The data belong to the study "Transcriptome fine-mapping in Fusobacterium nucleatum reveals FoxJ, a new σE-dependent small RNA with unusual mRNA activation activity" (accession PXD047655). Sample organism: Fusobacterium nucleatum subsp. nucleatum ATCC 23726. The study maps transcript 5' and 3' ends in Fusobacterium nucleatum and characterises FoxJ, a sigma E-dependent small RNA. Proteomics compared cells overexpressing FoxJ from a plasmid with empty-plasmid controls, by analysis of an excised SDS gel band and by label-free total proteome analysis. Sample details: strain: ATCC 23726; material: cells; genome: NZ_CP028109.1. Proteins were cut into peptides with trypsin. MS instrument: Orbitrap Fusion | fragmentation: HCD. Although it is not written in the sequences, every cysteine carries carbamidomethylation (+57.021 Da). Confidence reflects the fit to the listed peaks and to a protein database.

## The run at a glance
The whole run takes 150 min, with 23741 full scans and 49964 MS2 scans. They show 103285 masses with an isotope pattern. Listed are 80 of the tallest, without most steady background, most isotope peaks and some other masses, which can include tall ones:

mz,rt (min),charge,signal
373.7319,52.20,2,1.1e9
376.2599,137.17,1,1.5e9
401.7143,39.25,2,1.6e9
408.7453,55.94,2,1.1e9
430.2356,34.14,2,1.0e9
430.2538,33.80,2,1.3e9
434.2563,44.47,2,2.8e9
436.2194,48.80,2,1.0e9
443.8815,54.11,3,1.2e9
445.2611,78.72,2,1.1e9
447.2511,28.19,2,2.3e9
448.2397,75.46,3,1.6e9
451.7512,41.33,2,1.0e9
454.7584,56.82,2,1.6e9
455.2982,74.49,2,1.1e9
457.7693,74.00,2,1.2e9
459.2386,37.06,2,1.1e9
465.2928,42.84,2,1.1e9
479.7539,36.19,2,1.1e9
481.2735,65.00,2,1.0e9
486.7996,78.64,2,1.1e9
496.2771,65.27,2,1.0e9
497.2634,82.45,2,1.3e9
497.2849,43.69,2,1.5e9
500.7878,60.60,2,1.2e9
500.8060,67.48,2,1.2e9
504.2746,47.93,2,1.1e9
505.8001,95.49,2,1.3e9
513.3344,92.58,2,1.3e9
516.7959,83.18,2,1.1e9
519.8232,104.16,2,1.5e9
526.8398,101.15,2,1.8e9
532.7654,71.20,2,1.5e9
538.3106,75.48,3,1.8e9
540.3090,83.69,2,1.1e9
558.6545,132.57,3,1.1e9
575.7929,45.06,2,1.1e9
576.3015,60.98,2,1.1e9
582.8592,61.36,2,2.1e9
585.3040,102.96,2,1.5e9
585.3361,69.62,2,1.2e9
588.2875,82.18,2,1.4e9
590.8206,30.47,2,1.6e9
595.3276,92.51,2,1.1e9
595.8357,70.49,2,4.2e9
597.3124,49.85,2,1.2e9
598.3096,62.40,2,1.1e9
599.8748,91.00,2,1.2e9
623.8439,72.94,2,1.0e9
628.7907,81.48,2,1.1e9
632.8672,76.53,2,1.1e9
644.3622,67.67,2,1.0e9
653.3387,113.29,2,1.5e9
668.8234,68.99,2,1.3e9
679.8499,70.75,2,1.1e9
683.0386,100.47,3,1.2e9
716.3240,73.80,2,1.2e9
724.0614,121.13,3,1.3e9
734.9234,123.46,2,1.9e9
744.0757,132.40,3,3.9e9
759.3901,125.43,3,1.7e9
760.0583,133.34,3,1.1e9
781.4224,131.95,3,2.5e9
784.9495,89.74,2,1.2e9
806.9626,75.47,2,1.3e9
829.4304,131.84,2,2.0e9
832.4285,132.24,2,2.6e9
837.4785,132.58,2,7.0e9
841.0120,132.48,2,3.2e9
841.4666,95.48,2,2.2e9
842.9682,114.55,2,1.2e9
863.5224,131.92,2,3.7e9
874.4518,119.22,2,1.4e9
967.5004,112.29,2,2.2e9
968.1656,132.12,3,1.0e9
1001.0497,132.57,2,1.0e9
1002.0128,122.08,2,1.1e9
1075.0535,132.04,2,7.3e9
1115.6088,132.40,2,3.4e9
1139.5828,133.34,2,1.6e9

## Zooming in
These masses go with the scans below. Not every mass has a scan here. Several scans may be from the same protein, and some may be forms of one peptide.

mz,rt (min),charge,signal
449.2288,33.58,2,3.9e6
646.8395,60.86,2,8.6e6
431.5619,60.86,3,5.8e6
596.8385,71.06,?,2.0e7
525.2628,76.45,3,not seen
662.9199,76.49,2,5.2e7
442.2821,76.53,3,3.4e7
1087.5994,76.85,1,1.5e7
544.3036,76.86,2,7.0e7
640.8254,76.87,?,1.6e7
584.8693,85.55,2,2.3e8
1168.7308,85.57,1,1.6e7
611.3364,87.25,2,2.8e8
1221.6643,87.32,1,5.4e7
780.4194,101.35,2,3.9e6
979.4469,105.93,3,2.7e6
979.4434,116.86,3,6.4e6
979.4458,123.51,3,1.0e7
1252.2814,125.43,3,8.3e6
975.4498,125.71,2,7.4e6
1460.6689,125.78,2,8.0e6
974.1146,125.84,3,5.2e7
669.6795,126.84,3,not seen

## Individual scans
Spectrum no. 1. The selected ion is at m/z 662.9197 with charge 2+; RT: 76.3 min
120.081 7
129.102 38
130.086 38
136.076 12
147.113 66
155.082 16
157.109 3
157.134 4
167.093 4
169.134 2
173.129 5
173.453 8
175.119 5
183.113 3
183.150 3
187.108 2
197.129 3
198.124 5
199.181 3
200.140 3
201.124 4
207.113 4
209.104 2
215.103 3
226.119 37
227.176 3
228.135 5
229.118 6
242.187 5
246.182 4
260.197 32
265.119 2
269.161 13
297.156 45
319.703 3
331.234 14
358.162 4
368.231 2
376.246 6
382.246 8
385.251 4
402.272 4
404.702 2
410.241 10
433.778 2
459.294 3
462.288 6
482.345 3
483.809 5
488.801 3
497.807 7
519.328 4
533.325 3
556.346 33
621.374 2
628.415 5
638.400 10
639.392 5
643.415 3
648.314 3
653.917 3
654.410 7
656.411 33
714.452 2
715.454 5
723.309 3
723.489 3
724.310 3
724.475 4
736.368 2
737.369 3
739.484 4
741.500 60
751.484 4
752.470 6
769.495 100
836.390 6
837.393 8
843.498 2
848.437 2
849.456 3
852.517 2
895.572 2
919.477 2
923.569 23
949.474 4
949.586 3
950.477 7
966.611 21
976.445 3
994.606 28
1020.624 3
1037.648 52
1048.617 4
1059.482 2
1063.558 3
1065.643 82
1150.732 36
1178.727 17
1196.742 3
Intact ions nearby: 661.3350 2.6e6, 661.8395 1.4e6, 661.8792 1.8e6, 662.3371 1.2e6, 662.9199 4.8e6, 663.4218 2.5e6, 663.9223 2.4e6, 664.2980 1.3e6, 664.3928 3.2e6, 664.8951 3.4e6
Peak assignments:
mz,ion
147.113,y1
260.197,y2
331.234,y3
402.272,y4
459.294,y5
556.346,y6
843.498,y9
482.345,b4
656.411,b6
769.495,b7
385.251,b7²⁺
433.778,b8²⁺
923.569,b9
462.288,b9²⁺
994.606,b10
497.807,b10²⁺
1065.643,b11
533.325,b11²⁺
1178.727,b12
129.102,y1-H2O
130.086,y1-NH3
242.187,y2-H2O
1150.732,y12-H2O
638.400,b6-H2O
319.703,b6-H2O²⁺
751.484,b7-H2O
752.470,b7-NH3
376.246,b7-H2O²⁺
488.801,b10-H2O²⁺
1048.617,b11-NH3
628.415,a6
741.500,a7
895.572,a9
966.611,a10
1037.648,a11
653.917,p-H2O²⁺
654.410,p-NH3²⁺
155.082,internal PG
173.129,internal LS-CO
183.113,internal LS-H2O
199.181,internal LL-CO
201.124,internal LS
226.119,internal PGA
227.176,internal LL
297.156,internal PGAA
410.241,internal PGAAI
Likeliest peptide: RVLLSSIPGAAIK, high, 99%

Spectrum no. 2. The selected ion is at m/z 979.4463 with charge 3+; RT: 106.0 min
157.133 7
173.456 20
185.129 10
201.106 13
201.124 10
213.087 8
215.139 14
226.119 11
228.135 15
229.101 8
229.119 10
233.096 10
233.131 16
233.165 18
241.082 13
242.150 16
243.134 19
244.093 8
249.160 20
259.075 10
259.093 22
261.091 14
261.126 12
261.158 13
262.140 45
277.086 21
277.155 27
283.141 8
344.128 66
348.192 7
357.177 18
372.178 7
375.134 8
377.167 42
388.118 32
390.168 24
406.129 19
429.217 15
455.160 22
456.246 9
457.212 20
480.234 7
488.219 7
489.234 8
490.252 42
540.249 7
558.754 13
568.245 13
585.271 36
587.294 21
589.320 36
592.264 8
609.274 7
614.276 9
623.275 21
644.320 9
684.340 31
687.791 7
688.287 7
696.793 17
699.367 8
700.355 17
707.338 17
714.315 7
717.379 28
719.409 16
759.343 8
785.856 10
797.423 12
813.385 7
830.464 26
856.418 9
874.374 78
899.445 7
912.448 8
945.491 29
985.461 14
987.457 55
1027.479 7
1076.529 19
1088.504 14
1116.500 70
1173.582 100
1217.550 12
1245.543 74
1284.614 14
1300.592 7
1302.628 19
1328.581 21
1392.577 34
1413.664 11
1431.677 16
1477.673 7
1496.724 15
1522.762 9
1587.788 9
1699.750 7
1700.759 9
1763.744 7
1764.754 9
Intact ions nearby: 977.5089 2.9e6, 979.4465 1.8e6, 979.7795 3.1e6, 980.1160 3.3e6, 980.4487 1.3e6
Peak assignments:
mz,ion
262.140,y2
377.167,y3
490.252,y4
589.320,y5
717.379,y6
830.464,y7
945.491,y8
1076.529,y9
1173.582,y10
587.294,y10²⁺
1302.628,y11
1431.677,y12
261.091,b2
375.134,b3
488.219,b4
644.320,b5
759.343,b6
874.374,b7
987.457,b8
1116.500,b9
558.754,b9²⁺
1245.543,b10
623.275,b10²⁺
1392.577,b11
696.793,b11²⁺
1763.744,b14
699.367,y6-H2O
700.355,y6-NH3
1284.614,y11-H2O
1413.664,y12-H2O
707.338,y12-H2O²⁺
614.276,b10-H2O²⁺
1328.581,b11-CH4SO
687.791,b11-H2O²⁺
688.287,b11-NH3²⁺
1699.750,b14-CH4SO
233.096,a2
1088.504,a9
1217.550,a10
201.106,internal PM-CO
201.124,internal DI-CO
215.139,internal IE-CO
228.135,internal NL
229.101,internal PM
229.119,internal DI
233.131,internal M(ox)I-CO
241.082,internal EE-H2O
242.150,internal IQ
243.134,internal IE
244.093,internal EN
259.075,internal EM(ox)-H2O
259.093,internal EE
261.126,internal M(ox)I
277.086,internal EM(ox)
344.128,internal PMD
357.177,internal ENL
372.178,internal IEE
388.118,internal EEM(ox)-H2O
390.168,internal EM(ox)I
406.129,internal EEM(ox)
456.246,internal DIQV
457.212,internal PMDI
585.271,internal PMDIQ
684.340,internal PMDIQV
1700.759,b14-CH4SO 13C
1764.754,b14 13C
Likeliest peptide: MENLRDDIEEM(ox)IEEPMDIQVIDDK, high, 99%

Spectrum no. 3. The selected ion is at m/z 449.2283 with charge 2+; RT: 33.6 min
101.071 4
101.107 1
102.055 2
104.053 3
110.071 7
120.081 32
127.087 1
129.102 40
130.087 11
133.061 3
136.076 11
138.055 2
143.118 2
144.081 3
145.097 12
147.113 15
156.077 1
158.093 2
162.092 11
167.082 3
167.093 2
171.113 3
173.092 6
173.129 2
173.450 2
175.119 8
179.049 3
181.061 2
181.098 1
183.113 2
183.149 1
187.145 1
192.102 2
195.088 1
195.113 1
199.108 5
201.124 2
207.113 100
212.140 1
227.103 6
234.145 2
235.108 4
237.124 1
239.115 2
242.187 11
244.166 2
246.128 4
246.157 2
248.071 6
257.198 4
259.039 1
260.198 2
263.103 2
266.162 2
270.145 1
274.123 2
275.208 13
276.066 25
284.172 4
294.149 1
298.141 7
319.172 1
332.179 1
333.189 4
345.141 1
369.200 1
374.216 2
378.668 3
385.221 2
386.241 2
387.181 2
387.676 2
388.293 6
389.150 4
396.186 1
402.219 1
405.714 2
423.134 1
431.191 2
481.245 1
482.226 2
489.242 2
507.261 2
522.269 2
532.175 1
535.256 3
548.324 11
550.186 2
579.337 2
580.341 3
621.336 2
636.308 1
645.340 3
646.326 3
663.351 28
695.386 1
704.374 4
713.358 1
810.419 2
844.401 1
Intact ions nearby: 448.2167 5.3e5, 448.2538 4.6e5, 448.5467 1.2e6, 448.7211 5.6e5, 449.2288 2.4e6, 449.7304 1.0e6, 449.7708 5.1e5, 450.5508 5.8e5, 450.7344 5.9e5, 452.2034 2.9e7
Peak assignments:
mz,ion
147.113,y1
275.208,y2
388.293,y3
548.324,y4
663.351,y5
332.179,y5²⁺
810.419,y6
405.714,y6²⁺
235.108,b2
129.102,y1-H2O
130.087,y1-NH3
257.198,y2-H2O
646.326,y5-NH3
207.113,a2
242.187,internal LK
246.128,internal CL-CO
248.071,internal N(deam)C-CO
263.103,internal FN(deam)
274.123,internal CL
276.066,internal N(deam)C
389.150,internal N(deam)CL
402.219,internal CLK
423.134,internal FN(deam)C
101.107,imm(K)
120.081,imm(F)
Likeliest peptide: SFN(deam)CLKK, high, 99%

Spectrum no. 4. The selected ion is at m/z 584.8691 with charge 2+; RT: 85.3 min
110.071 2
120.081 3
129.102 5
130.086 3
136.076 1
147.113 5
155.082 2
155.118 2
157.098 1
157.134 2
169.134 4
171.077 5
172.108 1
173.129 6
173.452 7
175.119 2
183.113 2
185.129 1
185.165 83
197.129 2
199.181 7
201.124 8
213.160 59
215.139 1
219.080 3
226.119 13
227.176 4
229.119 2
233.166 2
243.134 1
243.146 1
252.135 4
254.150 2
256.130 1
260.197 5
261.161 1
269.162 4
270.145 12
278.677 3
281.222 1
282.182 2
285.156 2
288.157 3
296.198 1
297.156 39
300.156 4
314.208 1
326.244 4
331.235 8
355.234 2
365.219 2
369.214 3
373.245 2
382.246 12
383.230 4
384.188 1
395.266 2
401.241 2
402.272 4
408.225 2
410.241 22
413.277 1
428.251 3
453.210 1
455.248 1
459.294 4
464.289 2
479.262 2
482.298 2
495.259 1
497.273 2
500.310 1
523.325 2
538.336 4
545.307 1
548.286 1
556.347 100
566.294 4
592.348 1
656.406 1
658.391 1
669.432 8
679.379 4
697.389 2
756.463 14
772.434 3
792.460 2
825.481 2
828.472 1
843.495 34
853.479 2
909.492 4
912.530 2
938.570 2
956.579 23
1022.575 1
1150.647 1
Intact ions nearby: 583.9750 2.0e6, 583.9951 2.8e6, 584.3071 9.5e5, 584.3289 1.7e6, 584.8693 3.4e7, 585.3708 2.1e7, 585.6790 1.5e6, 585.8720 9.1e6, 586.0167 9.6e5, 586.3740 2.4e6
Against scan 1, this peptide measures about 156.10 Da lighter. Shared peaks include that scan's y1, y2, y3, y4, y5, y6 and y9. Moved by the same mass: scan 1's b4 to 326.244 (b3 here), b6 to 500.310 (b5 here).
Peak assignments:
mz,ion
147.113,y1
260.197,y2
331.235,y3
402.272,y4
459.294,y5
556.347,y6
278.677,y6²⁺
669.432,y7
756.463,y8
843.495,y9
956.579,y10
213.160,b2
326.244,b3
413.277,b4
500.310,b5
129.102,y1-H2O
130.086,y1-NH3
314.208,y3-NH3
825.481,y9-H2O
938.570,y10-H2O
395.266,b4-H2O
482.298,b5-H2O
185.165,a2
155.082,internal PG
157.134,internal AI-CO
173.129,internal LS-CO
183.113,internal LS-H2O
185.129,internal AI
199.181,internal LL-CO
201.124,internal LS
226.119,internal PGA
227.176,internal LL
270.145,internal LSS-H2O
288.157,internal LSS
297.156,internal PGAA
401.241,internal LLSS
410.241,internal PGAAI
Likeliest peptide: VLLSSIPGAAIK, high, 99%

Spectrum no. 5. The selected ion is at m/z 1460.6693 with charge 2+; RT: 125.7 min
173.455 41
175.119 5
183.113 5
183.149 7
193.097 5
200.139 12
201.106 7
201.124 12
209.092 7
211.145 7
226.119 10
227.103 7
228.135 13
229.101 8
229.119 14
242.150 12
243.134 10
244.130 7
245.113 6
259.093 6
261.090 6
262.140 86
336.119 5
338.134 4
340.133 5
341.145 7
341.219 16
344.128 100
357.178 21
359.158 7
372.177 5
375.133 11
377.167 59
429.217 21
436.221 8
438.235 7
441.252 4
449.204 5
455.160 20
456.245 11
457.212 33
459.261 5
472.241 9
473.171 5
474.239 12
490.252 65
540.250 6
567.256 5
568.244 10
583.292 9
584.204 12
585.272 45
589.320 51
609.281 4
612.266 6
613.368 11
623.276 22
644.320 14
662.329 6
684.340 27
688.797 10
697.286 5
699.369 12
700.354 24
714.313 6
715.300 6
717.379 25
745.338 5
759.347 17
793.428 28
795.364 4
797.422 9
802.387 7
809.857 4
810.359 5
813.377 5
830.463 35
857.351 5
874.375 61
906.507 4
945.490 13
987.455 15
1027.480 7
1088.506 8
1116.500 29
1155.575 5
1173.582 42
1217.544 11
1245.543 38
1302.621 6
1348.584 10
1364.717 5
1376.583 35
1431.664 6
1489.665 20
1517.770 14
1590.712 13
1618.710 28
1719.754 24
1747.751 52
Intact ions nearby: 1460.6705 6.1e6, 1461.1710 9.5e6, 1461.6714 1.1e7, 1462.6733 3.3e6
Against scan 2, the neutral mass is about 15.99 Da lighter. The peaks in common include that scan's y4, y5, y6, y7, y8, y10, y11 and y12. Moved by the same mass: that scan's b11 to 1376.583, b14 to 1747.751.
Peak assignments:
mz,ion
262.140,y2
377.167,y3
490.252,y4
589.320,y5
717.379,y6
830.463,y7
945.490,y8
1173.582,y10
1302.621,y11
1431.664,y12
261.090,b2
375.133,b3
644.320,b5
759.347,b6
874.375,b7
987.455,b8
1116.500,b9
1245.543,b10
1376.583,b11
1489.665,b12
745.338,b12²⁺
1618.710,b13
809.857,b13²⁺
1747.751,b14
244.130,y2-H2O
245.113,y2-NH3
359.158,y3-H2O
472.241,y4-H2O
699.369,y6-H2O
700.354,y6-NH3
1155.575,y10-H2O
857.351,b7-NH3
1088.506,a9
1217.544,a10
1348.584,a11
1590.712,a13
1719.754,a14
200.139,internal NL-CO
201.106,internal PM-CO
201.124,internal DI-CO
209.092,internal EP-H2O
227.103,internal EP
228.135,internal NL
229.101,internal PM
229.119,internal DI
242.150,internal IQ
243.134,internal IE
259.093,internal EE
341.219,internal IQV
344.128,internal PMD
357.178,internal ENL
372.177,internal IEE
456.245,internal DIQV
457.212,internal PMDI
473.171,internal EPMD
585.272,internal PMDIQ
684.340,internal PMDIQV
810.359,b13²⁺ 13C
Likeliest peptide: MENLRDDIEEMIEEPMDIQVIDDK, high, 99%

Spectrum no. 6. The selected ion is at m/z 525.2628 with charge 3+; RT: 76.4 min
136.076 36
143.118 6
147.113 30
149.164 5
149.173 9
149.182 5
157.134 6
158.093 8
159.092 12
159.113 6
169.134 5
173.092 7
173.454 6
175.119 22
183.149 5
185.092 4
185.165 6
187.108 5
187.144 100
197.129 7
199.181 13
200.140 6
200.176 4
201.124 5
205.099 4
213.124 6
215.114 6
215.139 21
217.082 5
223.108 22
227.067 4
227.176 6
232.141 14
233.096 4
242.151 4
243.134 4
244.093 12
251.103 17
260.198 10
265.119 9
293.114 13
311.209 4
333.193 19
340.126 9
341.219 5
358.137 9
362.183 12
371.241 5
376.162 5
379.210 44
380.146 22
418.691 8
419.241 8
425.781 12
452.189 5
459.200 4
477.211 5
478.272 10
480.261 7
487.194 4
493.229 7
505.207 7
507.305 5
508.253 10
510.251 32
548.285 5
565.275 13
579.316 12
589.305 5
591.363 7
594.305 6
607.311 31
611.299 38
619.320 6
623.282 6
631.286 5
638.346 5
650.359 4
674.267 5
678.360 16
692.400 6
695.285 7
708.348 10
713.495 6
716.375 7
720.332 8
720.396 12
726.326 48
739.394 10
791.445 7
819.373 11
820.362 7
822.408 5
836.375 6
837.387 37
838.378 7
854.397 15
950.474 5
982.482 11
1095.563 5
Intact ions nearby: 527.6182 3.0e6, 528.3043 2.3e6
Peak assignments:
mz,ion
175.119,y1
232.141,y2
379.210,y3
510.251,y4
611.299,y5
726.326,y6
478.272,b4
607.311,b5
720.396,b6
158.093,y1-NH3
215.114,y2-NH3
362.183,y3-NH3
493.229,y4-NH3
836.375,y7-H2O
418.691,y7-H2O²⁺
589.305,b5-H2O
200.176,a2
579.316,a5
692.400,a6
380.146,internal SYE
136.076,imm(Y)
Likeliest peptide: KVSYEIQDTMFGR, high, 99%

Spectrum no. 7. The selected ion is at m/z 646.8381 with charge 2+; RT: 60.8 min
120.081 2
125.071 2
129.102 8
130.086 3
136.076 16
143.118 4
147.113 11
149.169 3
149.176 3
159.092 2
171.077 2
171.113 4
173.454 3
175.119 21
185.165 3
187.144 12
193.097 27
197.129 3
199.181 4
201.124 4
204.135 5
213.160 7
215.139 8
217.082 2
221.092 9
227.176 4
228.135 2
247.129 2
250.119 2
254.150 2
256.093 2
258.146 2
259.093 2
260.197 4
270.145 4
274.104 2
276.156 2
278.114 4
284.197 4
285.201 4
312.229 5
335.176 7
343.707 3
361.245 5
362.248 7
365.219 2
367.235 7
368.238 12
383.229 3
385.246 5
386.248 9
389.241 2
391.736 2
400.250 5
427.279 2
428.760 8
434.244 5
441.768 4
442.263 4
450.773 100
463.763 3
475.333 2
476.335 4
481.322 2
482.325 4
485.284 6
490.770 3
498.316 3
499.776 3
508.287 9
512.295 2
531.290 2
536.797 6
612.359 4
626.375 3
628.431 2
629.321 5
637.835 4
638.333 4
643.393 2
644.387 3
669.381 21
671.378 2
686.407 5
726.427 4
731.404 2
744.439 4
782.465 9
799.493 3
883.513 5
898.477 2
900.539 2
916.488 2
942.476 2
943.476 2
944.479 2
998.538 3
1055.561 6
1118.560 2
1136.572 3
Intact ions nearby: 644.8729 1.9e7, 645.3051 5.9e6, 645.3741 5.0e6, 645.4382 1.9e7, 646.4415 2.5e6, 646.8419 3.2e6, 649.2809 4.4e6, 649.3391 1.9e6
Peak assignments:
mz,ion
175.119,y1
686.407,y6
343.707,y6²⁺
799.493,y7
400.250,y7²⁺
900.539,y8
450.773,y8²⁺
508.287,y9²⁺
536.797,y10²⁺
221.092,b2
278.114,b3
1118.560,b11
427.279,y3-NH3
498.316,y4-NH3
612.359,y5-NH3
669.381,y6-NH3
782.465,y7-NH3
391.736,y7-NH3²⁺
883.513,y8-NH3
441.768,y8-H2O²⁺
442.263,y8-NH3²⁺
998.538,y9-NH3
499.776,y9-NH3²⁺
1055.561,y10-NH3
193.097,a2
250.119,a3
637.835,p-H2O²⁺
638.333,p-NH3²⁺
143.118,internal LG-CO
171.113,internal LG
187.144,internal TL-CO
197.129,internal TL-H2O
215.139,internal TL
217.082,internal N(deam)T
256.093,internal GN(deam)T-H2O
274.104,internal GN(deam)T
136.076,imm(Y)
Likeliest peptide: GYGN(deam)TLGNALRR, high, 99%

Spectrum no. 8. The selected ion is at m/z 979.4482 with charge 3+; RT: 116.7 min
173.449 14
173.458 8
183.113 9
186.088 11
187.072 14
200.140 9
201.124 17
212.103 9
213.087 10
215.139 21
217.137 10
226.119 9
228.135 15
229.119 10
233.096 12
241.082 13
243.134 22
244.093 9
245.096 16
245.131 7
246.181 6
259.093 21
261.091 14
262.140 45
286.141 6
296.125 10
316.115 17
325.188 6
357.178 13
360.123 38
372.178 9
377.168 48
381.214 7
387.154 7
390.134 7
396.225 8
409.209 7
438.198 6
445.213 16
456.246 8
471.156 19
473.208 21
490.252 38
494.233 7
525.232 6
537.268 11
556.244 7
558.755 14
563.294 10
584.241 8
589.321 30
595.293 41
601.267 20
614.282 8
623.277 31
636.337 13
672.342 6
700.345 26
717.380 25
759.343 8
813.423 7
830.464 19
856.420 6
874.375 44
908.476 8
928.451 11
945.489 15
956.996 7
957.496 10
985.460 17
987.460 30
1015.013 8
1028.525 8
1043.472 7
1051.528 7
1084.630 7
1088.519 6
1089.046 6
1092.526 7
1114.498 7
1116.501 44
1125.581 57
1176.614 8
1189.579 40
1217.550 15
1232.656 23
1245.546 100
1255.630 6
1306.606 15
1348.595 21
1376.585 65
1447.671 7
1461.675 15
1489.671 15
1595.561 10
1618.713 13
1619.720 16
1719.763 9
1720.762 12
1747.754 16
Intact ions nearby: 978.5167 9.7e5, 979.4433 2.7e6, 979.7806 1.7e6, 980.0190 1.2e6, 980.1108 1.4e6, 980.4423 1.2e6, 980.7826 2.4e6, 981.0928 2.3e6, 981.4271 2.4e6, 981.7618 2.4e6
Same precursor as scan 2, but 11 min later. A modification may sit on another residue here, which would move the fragments between the two sites. The peaks in common include scan 2's b10²⁺, y2, y3, y4, y5, y6, y7 and y8.
Peak assignments:
mz,ion
262.140,y2
377.168,y3
490.252,y4
589.321,y5
717.380,y6
830.464,y7
945.489,y8
1092.526,y9
1189.579,y10
595.293,y10²⁺
1447.671,y12
261.091,b2
759.343,b6
874.375,b7
987.460,b8
494.233,b8²⁺
1116.501,b9
558.755,b9²⁺
1245.546,b10
623.277,b10²⁺
1376.585,b11
1489.671,b12
1618.713,b13
1747.754,b14
1028.525,y9-CH4SO
1125.581,y10-CH4SO
563.294,y10-CH4SO²⁺
233.096,a2
1217.550,a10
1348.595,a11
1461.675,a12
1719.763,a14
200.140,internal NL-CO
201.124,internal DI-CO
215.139,internal IE-CO
217.137,internal MI-CO
228.135,internal NL
229.119,internal DI
241.082,internal EE-H2O
243.134,internal IE
244.093,internal EN
245.096,internal PM(ox)
245.131,internal MI
259.093,internal EE
357.178,internal ENL
360.123,internal PM(ox)D
372.178,internal IEE
390.134,internal EEM
456.246,internal DIQV
473.208,internal PM(ox)DI
601.267,internal PM(ox)DIQ
1619.720,b13 13C
1720.762,a14 13C
Likeliest peptide: MENLRDDIEEMIEEPM(ox)DIQVIDDK, high, 99%

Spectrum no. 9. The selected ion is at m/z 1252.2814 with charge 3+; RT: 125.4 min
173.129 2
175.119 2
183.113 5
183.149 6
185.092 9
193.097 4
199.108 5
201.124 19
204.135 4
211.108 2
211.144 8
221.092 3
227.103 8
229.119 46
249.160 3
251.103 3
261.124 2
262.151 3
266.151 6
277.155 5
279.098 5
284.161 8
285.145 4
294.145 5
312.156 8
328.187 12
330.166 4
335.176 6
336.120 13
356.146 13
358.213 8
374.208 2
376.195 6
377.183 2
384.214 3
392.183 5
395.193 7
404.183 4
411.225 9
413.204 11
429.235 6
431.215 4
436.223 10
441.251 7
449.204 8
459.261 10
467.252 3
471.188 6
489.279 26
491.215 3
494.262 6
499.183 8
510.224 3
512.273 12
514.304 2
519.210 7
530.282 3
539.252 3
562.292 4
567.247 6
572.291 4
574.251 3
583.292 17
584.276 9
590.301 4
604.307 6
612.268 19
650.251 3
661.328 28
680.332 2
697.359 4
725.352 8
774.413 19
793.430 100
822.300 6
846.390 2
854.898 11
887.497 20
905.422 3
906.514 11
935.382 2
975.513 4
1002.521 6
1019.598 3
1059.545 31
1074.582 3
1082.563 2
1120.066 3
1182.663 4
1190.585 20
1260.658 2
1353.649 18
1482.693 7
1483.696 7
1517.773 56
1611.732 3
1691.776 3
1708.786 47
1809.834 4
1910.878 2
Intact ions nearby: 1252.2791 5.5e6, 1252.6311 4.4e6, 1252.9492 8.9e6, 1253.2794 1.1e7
Peak assignments: -
Likeliest peptide: unassigned

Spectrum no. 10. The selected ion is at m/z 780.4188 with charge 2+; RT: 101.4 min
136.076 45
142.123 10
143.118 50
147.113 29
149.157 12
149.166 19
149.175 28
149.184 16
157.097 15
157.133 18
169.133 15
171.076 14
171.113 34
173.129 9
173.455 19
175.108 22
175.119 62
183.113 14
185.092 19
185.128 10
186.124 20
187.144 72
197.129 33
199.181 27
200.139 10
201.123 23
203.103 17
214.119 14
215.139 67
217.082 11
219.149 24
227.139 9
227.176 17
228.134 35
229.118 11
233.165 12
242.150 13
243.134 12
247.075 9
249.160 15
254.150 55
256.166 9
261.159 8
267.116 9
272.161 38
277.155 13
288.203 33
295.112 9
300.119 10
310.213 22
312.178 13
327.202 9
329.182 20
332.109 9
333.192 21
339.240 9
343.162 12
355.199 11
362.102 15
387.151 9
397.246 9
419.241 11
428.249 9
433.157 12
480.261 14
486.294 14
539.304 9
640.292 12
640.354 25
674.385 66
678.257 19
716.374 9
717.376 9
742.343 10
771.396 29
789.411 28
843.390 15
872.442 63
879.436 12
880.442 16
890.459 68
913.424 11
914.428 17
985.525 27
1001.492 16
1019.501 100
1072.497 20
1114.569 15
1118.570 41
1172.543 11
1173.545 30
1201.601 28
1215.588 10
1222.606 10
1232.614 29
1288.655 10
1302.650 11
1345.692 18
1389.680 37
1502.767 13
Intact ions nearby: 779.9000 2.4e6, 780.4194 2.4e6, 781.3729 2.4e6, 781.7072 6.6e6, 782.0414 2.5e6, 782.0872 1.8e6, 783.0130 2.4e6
Peak assignments:
mz,ion
175.119,y1
288.203,y2
674.385,y6
789.411,y7
890.459,y8
1019.501,y9
1118.570,y10
1232.614,y11
1345.692,y12
215.139,b2
771.396,y7-H2O
872.442,y8-H2O
1001.492,y9-H2O
1215.588,y11-NH3
197.129,b2-H2O
310.213,b3-H2O
187.144,a2
327.202,internal LNV
329.182,internal TLN
343.162,internal NVE
428.249,internal TLNV
Likeliest peptide: LTLNVETDGSIEIR, high, 99%
Apparently also in the isolation window: TTDDMYLISTSEITMTNIHR, charge 3, m/z 781.37; its peaks: b2 203.103, y2 312.178, b4 433.157, y4 539.304, y5 640.354, y8 985.525, y9 1114.569, y10 1201.601, y11 1302.650, y12 1389.680, y13 1502.767

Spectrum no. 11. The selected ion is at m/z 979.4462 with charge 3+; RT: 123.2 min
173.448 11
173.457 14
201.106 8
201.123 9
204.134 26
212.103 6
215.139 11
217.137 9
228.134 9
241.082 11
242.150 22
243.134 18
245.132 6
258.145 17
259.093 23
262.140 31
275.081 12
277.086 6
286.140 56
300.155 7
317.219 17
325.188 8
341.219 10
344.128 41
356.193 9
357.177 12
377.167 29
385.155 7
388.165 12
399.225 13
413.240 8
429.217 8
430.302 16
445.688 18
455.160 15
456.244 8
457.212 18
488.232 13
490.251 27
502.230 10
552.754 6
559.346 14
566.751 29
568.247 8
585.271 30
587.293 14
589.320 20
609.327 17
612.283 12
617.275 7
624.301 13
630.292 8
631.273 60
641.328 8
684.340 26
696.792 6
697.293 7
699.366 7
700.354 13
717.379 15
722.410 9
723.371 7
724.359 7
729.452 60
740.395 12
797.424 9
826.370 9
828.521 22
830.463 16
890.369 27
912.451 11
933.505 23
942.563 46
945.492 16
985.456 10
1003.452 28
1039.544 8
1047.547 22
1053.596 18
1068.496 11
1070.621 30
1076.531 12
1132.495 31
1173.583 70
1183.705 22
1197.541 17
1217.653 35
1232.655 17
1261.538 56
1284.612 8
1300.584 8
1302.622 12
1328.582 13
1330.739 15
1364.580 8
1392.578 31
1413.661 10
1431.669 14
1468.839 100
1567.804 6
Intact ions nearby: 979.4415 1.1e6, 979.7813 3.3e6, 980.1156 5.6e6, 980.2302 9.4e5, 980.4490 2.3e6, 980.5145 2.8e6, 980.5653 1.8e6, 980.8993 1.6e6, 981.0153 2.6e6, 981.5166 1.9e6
The same precursor as scan 2, but 17 min later. A modification may sit on another residue here, which would move the fragments between the two sites. Recurring here: that scan's y6, y7, y8, y9, y10, y10²⁺, y11 and y12.
Peak assignments:
mz,ion
262.140,y2
377.167,y3
490.251,y4
589.320,y5
717.379,y6
830.463,y7
945.492,y8
1076.531,y9
1173.583,y10
587.293,y10²⁺
1302.622,y11
1431.669,y12
277.086,b2
890.369,b7
445.688,b7²⁺
1003.452,b8
502.230,b8²⁺
1132.495,b9
566.751,b9²⁺
1261.538,b10
631.273,b10²⁺
1392.578,b11
696.792,b11²⁺
699.366,y6-H2O
700.354,y6-NH3
1284.612,y11-H2O
1413.661,y12-H2O
826.370,b7-CH4SO
1068.496,b9-CH4SO
1197.541,b10-CH4SO
1328.582,b11-CH4SO
1364.580,a11
341.219,internal IQV
344.128,internal PMD
357.177,internal ENL
456.244,internal DIQV
457.212,internal PMDI
585.271,internal PMDIQ
684.340,internal PMDIQV
697.293,b11²⁺ 13C
Likeliest peptide: M(ox)ENLRDDIEEMIEEPMDIQVIDDK, high, 99%

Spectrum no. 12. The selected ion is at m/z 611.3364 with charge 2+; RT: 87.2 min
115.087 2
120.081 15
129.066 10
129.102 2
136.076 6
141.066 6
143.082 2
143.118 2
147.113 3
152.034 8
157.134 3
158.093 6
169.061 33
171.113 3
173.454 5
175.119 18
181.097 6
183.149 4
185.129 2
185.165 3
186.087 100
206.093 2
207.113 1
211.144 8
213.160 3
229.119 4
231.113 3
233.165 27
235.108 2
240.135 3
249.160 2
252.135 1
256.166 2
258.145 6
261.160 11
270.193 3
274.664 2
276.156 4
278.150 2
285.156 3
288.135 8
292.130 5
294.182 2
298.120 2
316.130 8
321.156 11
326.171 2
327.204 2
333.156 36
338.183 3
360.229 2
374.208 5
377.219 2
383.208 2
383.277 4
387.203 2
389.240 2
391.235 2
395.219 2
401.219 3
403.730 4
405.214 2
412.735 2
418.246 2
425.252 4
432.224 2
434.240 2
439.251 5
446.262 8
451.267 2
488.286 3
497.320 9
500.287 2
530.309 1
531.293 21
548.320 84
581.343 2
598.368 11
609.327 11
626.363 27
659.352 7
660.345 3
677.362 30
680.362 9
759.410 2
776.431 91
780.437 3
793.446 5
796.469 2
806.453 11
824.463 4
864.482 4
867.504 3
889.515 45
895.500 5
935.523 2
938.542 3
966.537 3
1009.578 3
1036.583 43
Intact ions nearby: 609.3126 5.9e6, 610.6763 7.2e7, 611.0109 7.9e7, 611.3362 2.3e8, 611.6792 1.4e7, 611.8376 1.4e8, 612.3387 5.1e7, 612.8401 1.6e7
Peak assignments:
mz,ion
175.119,y1
338.183,y2
451.267,y3
548.320,y4
677.362,y5
776.431,y6
889.515,y7
1036.583,y8
186.087,b2
333.156,b3
321.156,y2-NH3
434.240,y3-NH3
530.309,y4-H2O
531.293,y4-NH3
659.352,y5-H2O
759.410,y6-NH3
169.061,b2-NH3
316.130,b3-NH3
158.093,a2
183.149,internal PL-CO
185.165,internal IV-CO
211.144,internal PL
213.160,internal IV
229.119,internal VE
233.165,internal FI-CO
261.160,internal FI
326.171,internal VEP
360.229,internal FIV
374.208,internal PLY
488.286,internal QFIV
120.081,imm(F)
136.076,imm(Y)
Likeliest peptide: GQFIVEPLYR, high, 99%
Apparently also in the isolation window: RIINEPTAAALAYGLEK, charge 3, m/z 610.68; its peaks: y1 147.113, b2 270.193, y2 276.156, b3 383.277, y3 389.240, y4 446.262, b4 497.320, y5 609.327, b5 626.363, y6 680.362, y7 793.446, b7 824.463, y8 864.482, b8 895.500, y9 935.523, b9 966.537

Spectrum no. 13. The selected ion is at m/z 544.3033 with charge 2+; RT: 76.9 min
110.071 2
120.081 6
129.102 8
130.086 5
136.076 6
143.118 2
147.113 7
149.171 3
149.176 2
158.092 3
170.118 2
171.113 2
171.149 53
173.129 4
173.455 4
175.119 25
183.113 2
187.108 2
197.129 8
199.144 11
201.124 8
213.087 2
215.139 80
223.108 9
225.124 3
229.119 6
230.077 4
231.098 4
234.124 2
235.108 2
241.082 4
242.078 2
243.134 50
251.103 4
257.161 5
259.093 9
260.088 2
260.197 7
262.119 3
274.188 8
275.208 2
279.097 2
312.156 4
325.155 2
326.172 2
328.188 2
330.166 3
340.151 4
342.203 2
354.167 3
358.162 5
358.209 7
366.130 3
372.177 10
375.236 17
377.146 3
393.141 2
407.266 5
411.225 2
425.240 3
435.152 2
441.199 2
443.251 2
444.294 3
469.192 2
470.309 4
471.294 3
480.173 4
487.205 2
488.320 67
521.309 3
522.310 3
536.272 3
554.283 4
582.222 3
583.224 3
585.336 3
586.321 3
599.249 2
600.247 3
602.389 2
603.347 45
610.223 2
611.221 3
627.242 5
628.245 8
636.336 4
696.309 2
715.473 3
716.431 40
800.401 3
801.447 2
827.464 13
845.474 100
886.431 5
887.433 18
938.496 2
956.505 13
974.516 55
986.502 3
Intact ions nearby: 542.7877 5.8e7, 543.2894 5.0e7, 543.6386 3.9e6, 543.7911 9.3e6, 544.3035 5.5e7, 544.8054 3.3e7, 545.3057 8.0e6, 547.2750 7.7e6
Peak assignments:
mz,ion
175.119,y1
274.188,y2
375.236,y3
488.320,y4
603.347,y5
716.431,y6
845.474,y7
974.516,y8
243.134,b2
372.177,b3
158.092,y1-NH3
257.161,y2-NH3
358.209,y3-NH3
470.309,y4-H2O
471.294,y4-NH3
585.336,y5-H2O
586.321,y5-NH3
827.464,y7-H2O
956.505,y8-H2O
225.124,b2-H2O
354.167,b3-H2O
215.139,a2
173.129,internal TV-CO
183.113,internal TV-H2O
201.124,internal TV
229.119,internal LD
231.098,internal EE-CO
241.082,internal EE-H2O
259.093,internal EE
312.156,internal DLT-H2O
330.166,internal DLT
340.151,internal ELD-H2O
342.203,internal LDL
358.162,internal ELD
443.251,internal LDLT
487.205,internal EELD
Likeliest peptide: IEELDLTVR, high, 99%
Apparently also in the isolation window: VVSYDNFIK, charge 2, m/z 542.79; its peaks: y1 147.113, b2 199.144, y2 260.197, y3 407.266, y4 521.309, y5 636.336, y7 886.431

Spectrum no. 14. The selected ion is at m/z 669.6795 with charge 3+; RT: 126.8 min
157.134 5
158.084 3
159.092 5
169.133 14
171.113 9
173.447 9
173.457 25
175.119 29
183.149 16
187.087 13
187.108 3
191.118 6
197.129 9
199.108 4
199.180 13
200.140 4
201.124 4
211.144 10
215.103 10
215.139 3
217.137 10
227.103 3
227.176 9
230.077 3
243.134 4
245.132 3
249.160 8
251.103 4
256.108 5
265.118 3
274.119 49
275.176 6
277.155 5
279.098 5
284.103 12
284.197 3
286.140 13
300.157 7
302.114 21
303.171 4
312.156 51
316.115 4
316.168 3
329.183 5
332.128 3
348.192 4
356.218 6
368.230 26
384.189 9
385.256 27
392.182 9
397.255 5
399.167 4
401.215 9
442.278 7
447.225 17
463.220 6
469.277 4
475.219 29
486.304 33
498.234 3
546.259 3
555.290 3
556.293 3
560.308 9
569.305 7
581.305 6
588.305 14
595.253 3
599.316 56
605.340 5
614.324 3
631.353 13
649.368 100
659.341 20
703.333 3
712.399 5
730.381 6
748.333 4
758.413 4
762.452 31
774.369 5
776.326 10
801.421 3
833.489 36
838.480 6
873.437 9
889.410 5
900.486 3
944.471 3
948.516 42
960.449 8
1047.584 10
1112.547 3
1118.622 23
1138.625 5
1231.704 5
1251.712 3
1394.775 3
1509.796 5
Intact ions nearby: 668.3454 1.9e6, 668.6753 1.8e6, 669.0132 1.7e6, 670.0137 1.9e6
Peak assignments:
mz,ion
175.119,y1
385.256,y3
486.304,y4
649.368,y5
762.452,y6
833.489,y7
948.516,y8
1047.584,y9
1118.622,y10
1231.704,y11
1394.775,y12
1509.796,y13
302.114,b2
399.167,b3
498.234,b4
776.326,b6
889.410,b7
960.449,b8
368.230,y3-NH3
469.277,y4-NH3
631.353,y5-H2O
284.103,b2-H2O
595.253,b5-H2O
274.119,a2
748.333,a6
169.133,internal PV-CO
171.113,internal AV
183.149,internal PI-CO
187.108,internal VD-CO
197.129,internal PV
199.108,internal TP
211.144,internal PI
215.103,internal VD
249.160,internal YI-CO
251.103,internal DY-CO
265.118,internal YT
277.155,internal YI
279.098,internal DY
284.197,internal IAV
286.140,internal AVD
300.157,internal DAI
312.156,internal PVD
348.192,internal YIA
392.182,internal DYI
463.220,internal DYIA
475.219,internal PVDY
588.305,internal PVDYI
659.341,internal PVDYIA
159.092,imm(W)
Likeliest peptide: DWPVDYIAVDAIYTPIR, high, 99%
Apparently also in the isolation window: ILELMEAVDNYIPTPER, charge 3, m/z 668.35; its peaks: b2 227.176, b3 356.218, y3 401.215, y5 599.316, y6 712.399

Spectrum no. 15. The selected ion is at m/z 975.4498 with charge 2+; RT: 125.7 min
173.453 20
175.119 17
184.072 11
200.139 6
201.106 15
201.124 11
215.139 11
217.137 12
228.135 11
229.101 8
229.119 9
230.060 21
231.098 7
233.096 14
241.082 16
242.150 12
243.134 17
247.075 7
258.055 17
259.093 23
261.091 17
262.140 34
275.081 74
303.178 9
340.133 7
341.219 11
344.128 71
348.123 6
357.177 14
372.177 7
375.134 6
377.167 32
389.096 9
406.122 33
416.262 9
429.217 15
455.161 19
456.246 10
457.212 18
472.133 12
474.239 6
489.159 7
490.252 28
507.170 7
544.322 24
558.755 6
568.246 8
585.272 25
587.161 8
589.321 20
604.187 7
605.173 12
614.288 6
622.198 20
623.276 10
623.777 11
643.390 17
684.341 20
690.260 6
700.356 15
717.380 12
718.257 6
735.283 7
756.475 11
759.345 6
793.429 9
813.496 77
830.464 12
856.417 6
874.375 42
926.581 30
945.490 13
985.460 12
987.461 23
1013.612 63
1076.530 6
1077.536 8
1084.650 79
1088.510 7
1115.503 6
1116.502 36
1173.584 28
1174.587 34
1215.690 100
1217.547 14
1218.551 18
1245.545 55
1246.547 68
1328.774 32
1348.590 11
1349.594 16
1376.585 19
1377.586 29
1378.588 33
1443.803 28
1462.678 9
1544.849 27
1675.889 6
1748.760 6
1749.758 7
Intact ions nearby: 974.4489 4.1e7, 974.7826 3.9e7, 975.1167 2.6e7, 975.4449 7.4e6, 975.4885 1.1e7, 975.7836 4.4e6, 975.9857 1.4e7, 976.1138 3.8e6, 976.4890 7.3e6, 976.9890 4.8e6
Compared with scan 11, this peptide measures about 986.43 Da lighter. Shared peaks include that scan's y3, y4, y5, y6, y7, y8, y9 and y10.
Peak assignments:
mz,ion
262.140,y2
377.167,y3
490.252,y4
589.321,y5
717.380,y6
830.464,y7
945.490,y8
1076.530,y9
1173.584,y10
259.093,b2
700.356,y6-NH3
241.082,b2-H2O
231.098,a2
1077.536,y9 13C
1174.587,y10 13C
Likeliest peptide: EEM(ox)IEEPMDIQVIDDK, fairly high, 90%

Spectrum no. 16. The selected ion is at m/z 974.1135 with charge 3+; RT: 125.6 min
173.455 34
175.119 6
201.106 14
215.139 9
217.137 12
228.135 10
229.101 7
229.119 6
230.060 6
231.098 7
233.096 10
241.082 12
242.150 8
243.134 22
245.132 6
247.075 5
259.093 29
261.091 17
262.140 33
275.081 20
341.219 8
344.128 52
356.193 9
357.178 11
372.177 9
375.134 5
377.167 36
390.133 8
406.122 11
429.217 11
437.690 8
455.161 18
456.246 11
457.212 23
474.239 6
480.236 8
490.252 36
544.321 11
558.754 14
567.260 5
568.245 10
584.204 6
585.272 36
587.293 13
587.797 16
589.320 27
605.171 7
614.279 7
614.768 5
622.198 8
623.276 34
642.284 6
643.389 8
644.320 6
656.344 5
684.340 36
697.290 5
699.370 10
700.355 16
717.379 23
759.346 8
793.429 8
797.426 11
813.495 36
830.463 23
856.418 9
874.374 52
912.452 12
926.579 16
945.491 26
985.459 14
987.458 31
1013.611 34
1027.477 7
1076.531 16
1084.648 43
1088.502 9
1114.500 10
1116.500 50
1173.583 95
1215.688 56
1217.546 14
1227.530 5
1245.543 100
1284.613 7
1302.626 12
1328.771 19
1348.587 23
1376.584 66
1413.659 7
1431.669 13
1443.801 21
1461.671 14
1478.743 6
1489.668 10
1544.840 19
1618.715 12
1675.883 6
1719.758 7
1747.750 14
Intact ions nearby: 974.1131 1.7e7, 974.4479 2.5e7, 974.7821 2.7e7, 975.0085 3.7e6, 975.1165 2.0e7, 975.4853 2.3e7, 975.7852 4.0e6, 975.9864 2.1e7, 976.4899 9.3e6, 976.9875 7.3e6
Same neutral mass as scan 5, at another charge and at about the same time. Recurring here: that scan's y4, y5, y6, y7, y8, y10, y11 and y12.
Peak assignments:
mz,ion
262.140,y2
377.167,y3
490.252,y4
589.320,y5
717.379,y6
830.463,y7
945.491,y8
1076.531,y9
1173.583,y10
587.293,y10²⁺
1302.626,y11
1431.669,y12
261.091,b2
375.134,b3
644.320,b5
759.346,b6
874.374,b7
437.690,b7²⁺
987.458,b8
1116.500,b9
558.754,b9²⁺
1245.543,b10
623.276,b10²⁺
1376.584,b11
1489.668,b12
1618.715,b13
1747.750,b14
699.370,y6-H2O
700.355,y6-NH3
1284.613,y11-H2O
1413.659,y12-H2O
1227.530,b10-H2O
614.768,b10-NH3²⁺
233.096,a2
1088.502,a9
1217.546,a10
1348.587,a11
1461.671,a12
1719.758,a14
201.106,internal PM-CO
215.139,internal IE-CO
217.137,internal MI-CO
228.135,internal NL
229.101,internal PM
229.119,internal DI
231.098,internal EE-CO
241.082,internal EE-H2O
242.150,internal IQ
243.134,internal IE
245.132,internal MI
247.075,internal MD
259.093,internal EE
341.219,internal IQV
344.128,internal PMD
357.178,internal ENL
372.177,internal IEE
390.133,internal EEM
456.246,internal DIQV
457.212,internal PMDI
585.272,internal PMDIQ
684.340,internal PMDIQV
587.797,y10²⁺ 13C
Likeliest peptide: MENLRDDIEEMIEEPMDIQVIDDK, high, 99%

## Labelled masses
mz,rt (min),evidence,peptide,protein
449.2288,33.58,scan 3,SFN(deam)CLKK,rpoA
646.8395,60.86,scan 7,GYGN(deam)TLGNALRR,rpoA
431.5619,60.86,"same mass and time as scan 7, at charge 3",GYGN(deam)TLGNALRR,rpoA
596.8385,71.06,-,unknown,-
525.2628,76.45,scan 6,KVSYEIQDTMFGR,rpoA
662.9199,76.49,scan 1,RVLLSSIPGAAIK,rpoA
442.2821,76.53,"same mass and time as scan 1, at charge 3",RVLLSSIPGAAIK,rpoA
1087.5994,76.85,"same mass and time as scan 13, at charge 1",IEELDLTVR,rpoA
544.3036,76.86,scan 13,IEELDLTVR,rpoA
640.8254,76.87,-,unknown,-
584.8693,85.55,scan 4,VLLSSIPGAAIK,rpoA
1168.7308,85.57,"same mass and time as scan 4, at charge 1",VLLSSIPGAAIK,rpoA
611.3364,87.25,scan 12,GQFIVEPLYR,rpoA
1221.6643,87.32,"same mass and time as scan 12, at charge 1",GQFIVEPLYR,rpoA
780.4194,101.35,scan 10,LTLNVETDGSIEIR,rpoA
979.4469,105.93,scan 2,MENLRDDIEEM(ox)IEEPMDIQVIDDK,rpoA
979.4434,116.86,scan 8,MENLRDDIEEMIEEPM(ox)DIQVIDDK,rpoA
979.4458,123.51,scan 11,M(ox)ENLRDDIEEMIEEPMDIQVIDDK,rpoA
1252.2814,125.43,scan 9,unknown,-
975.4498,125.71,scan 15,EEM(ox)IEEPMDIQVIDDK,rpoA
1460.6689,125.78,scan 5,MENLRDDIEEMIEEPMDIQVIDDK,rpoA
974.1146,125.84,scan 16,MENLRDDIEEMIEEPMDIQVIDDK,rpoA
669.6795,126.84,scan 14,DWPVDYIAVDAIYTPIR,rpoA

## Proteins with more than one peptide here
- Scans 1, 2, 3, 4, 5, 6, 7, 8, 10, 11, 12, 13, 14, 15 and 16: 11 peptides of DNA-directed RNA polymerase subunit alpha (rpoA, Q8RE44). These scans cover residues 23-56, 160-189, 196-209, 233-256 and 262-277 of its 326 residues.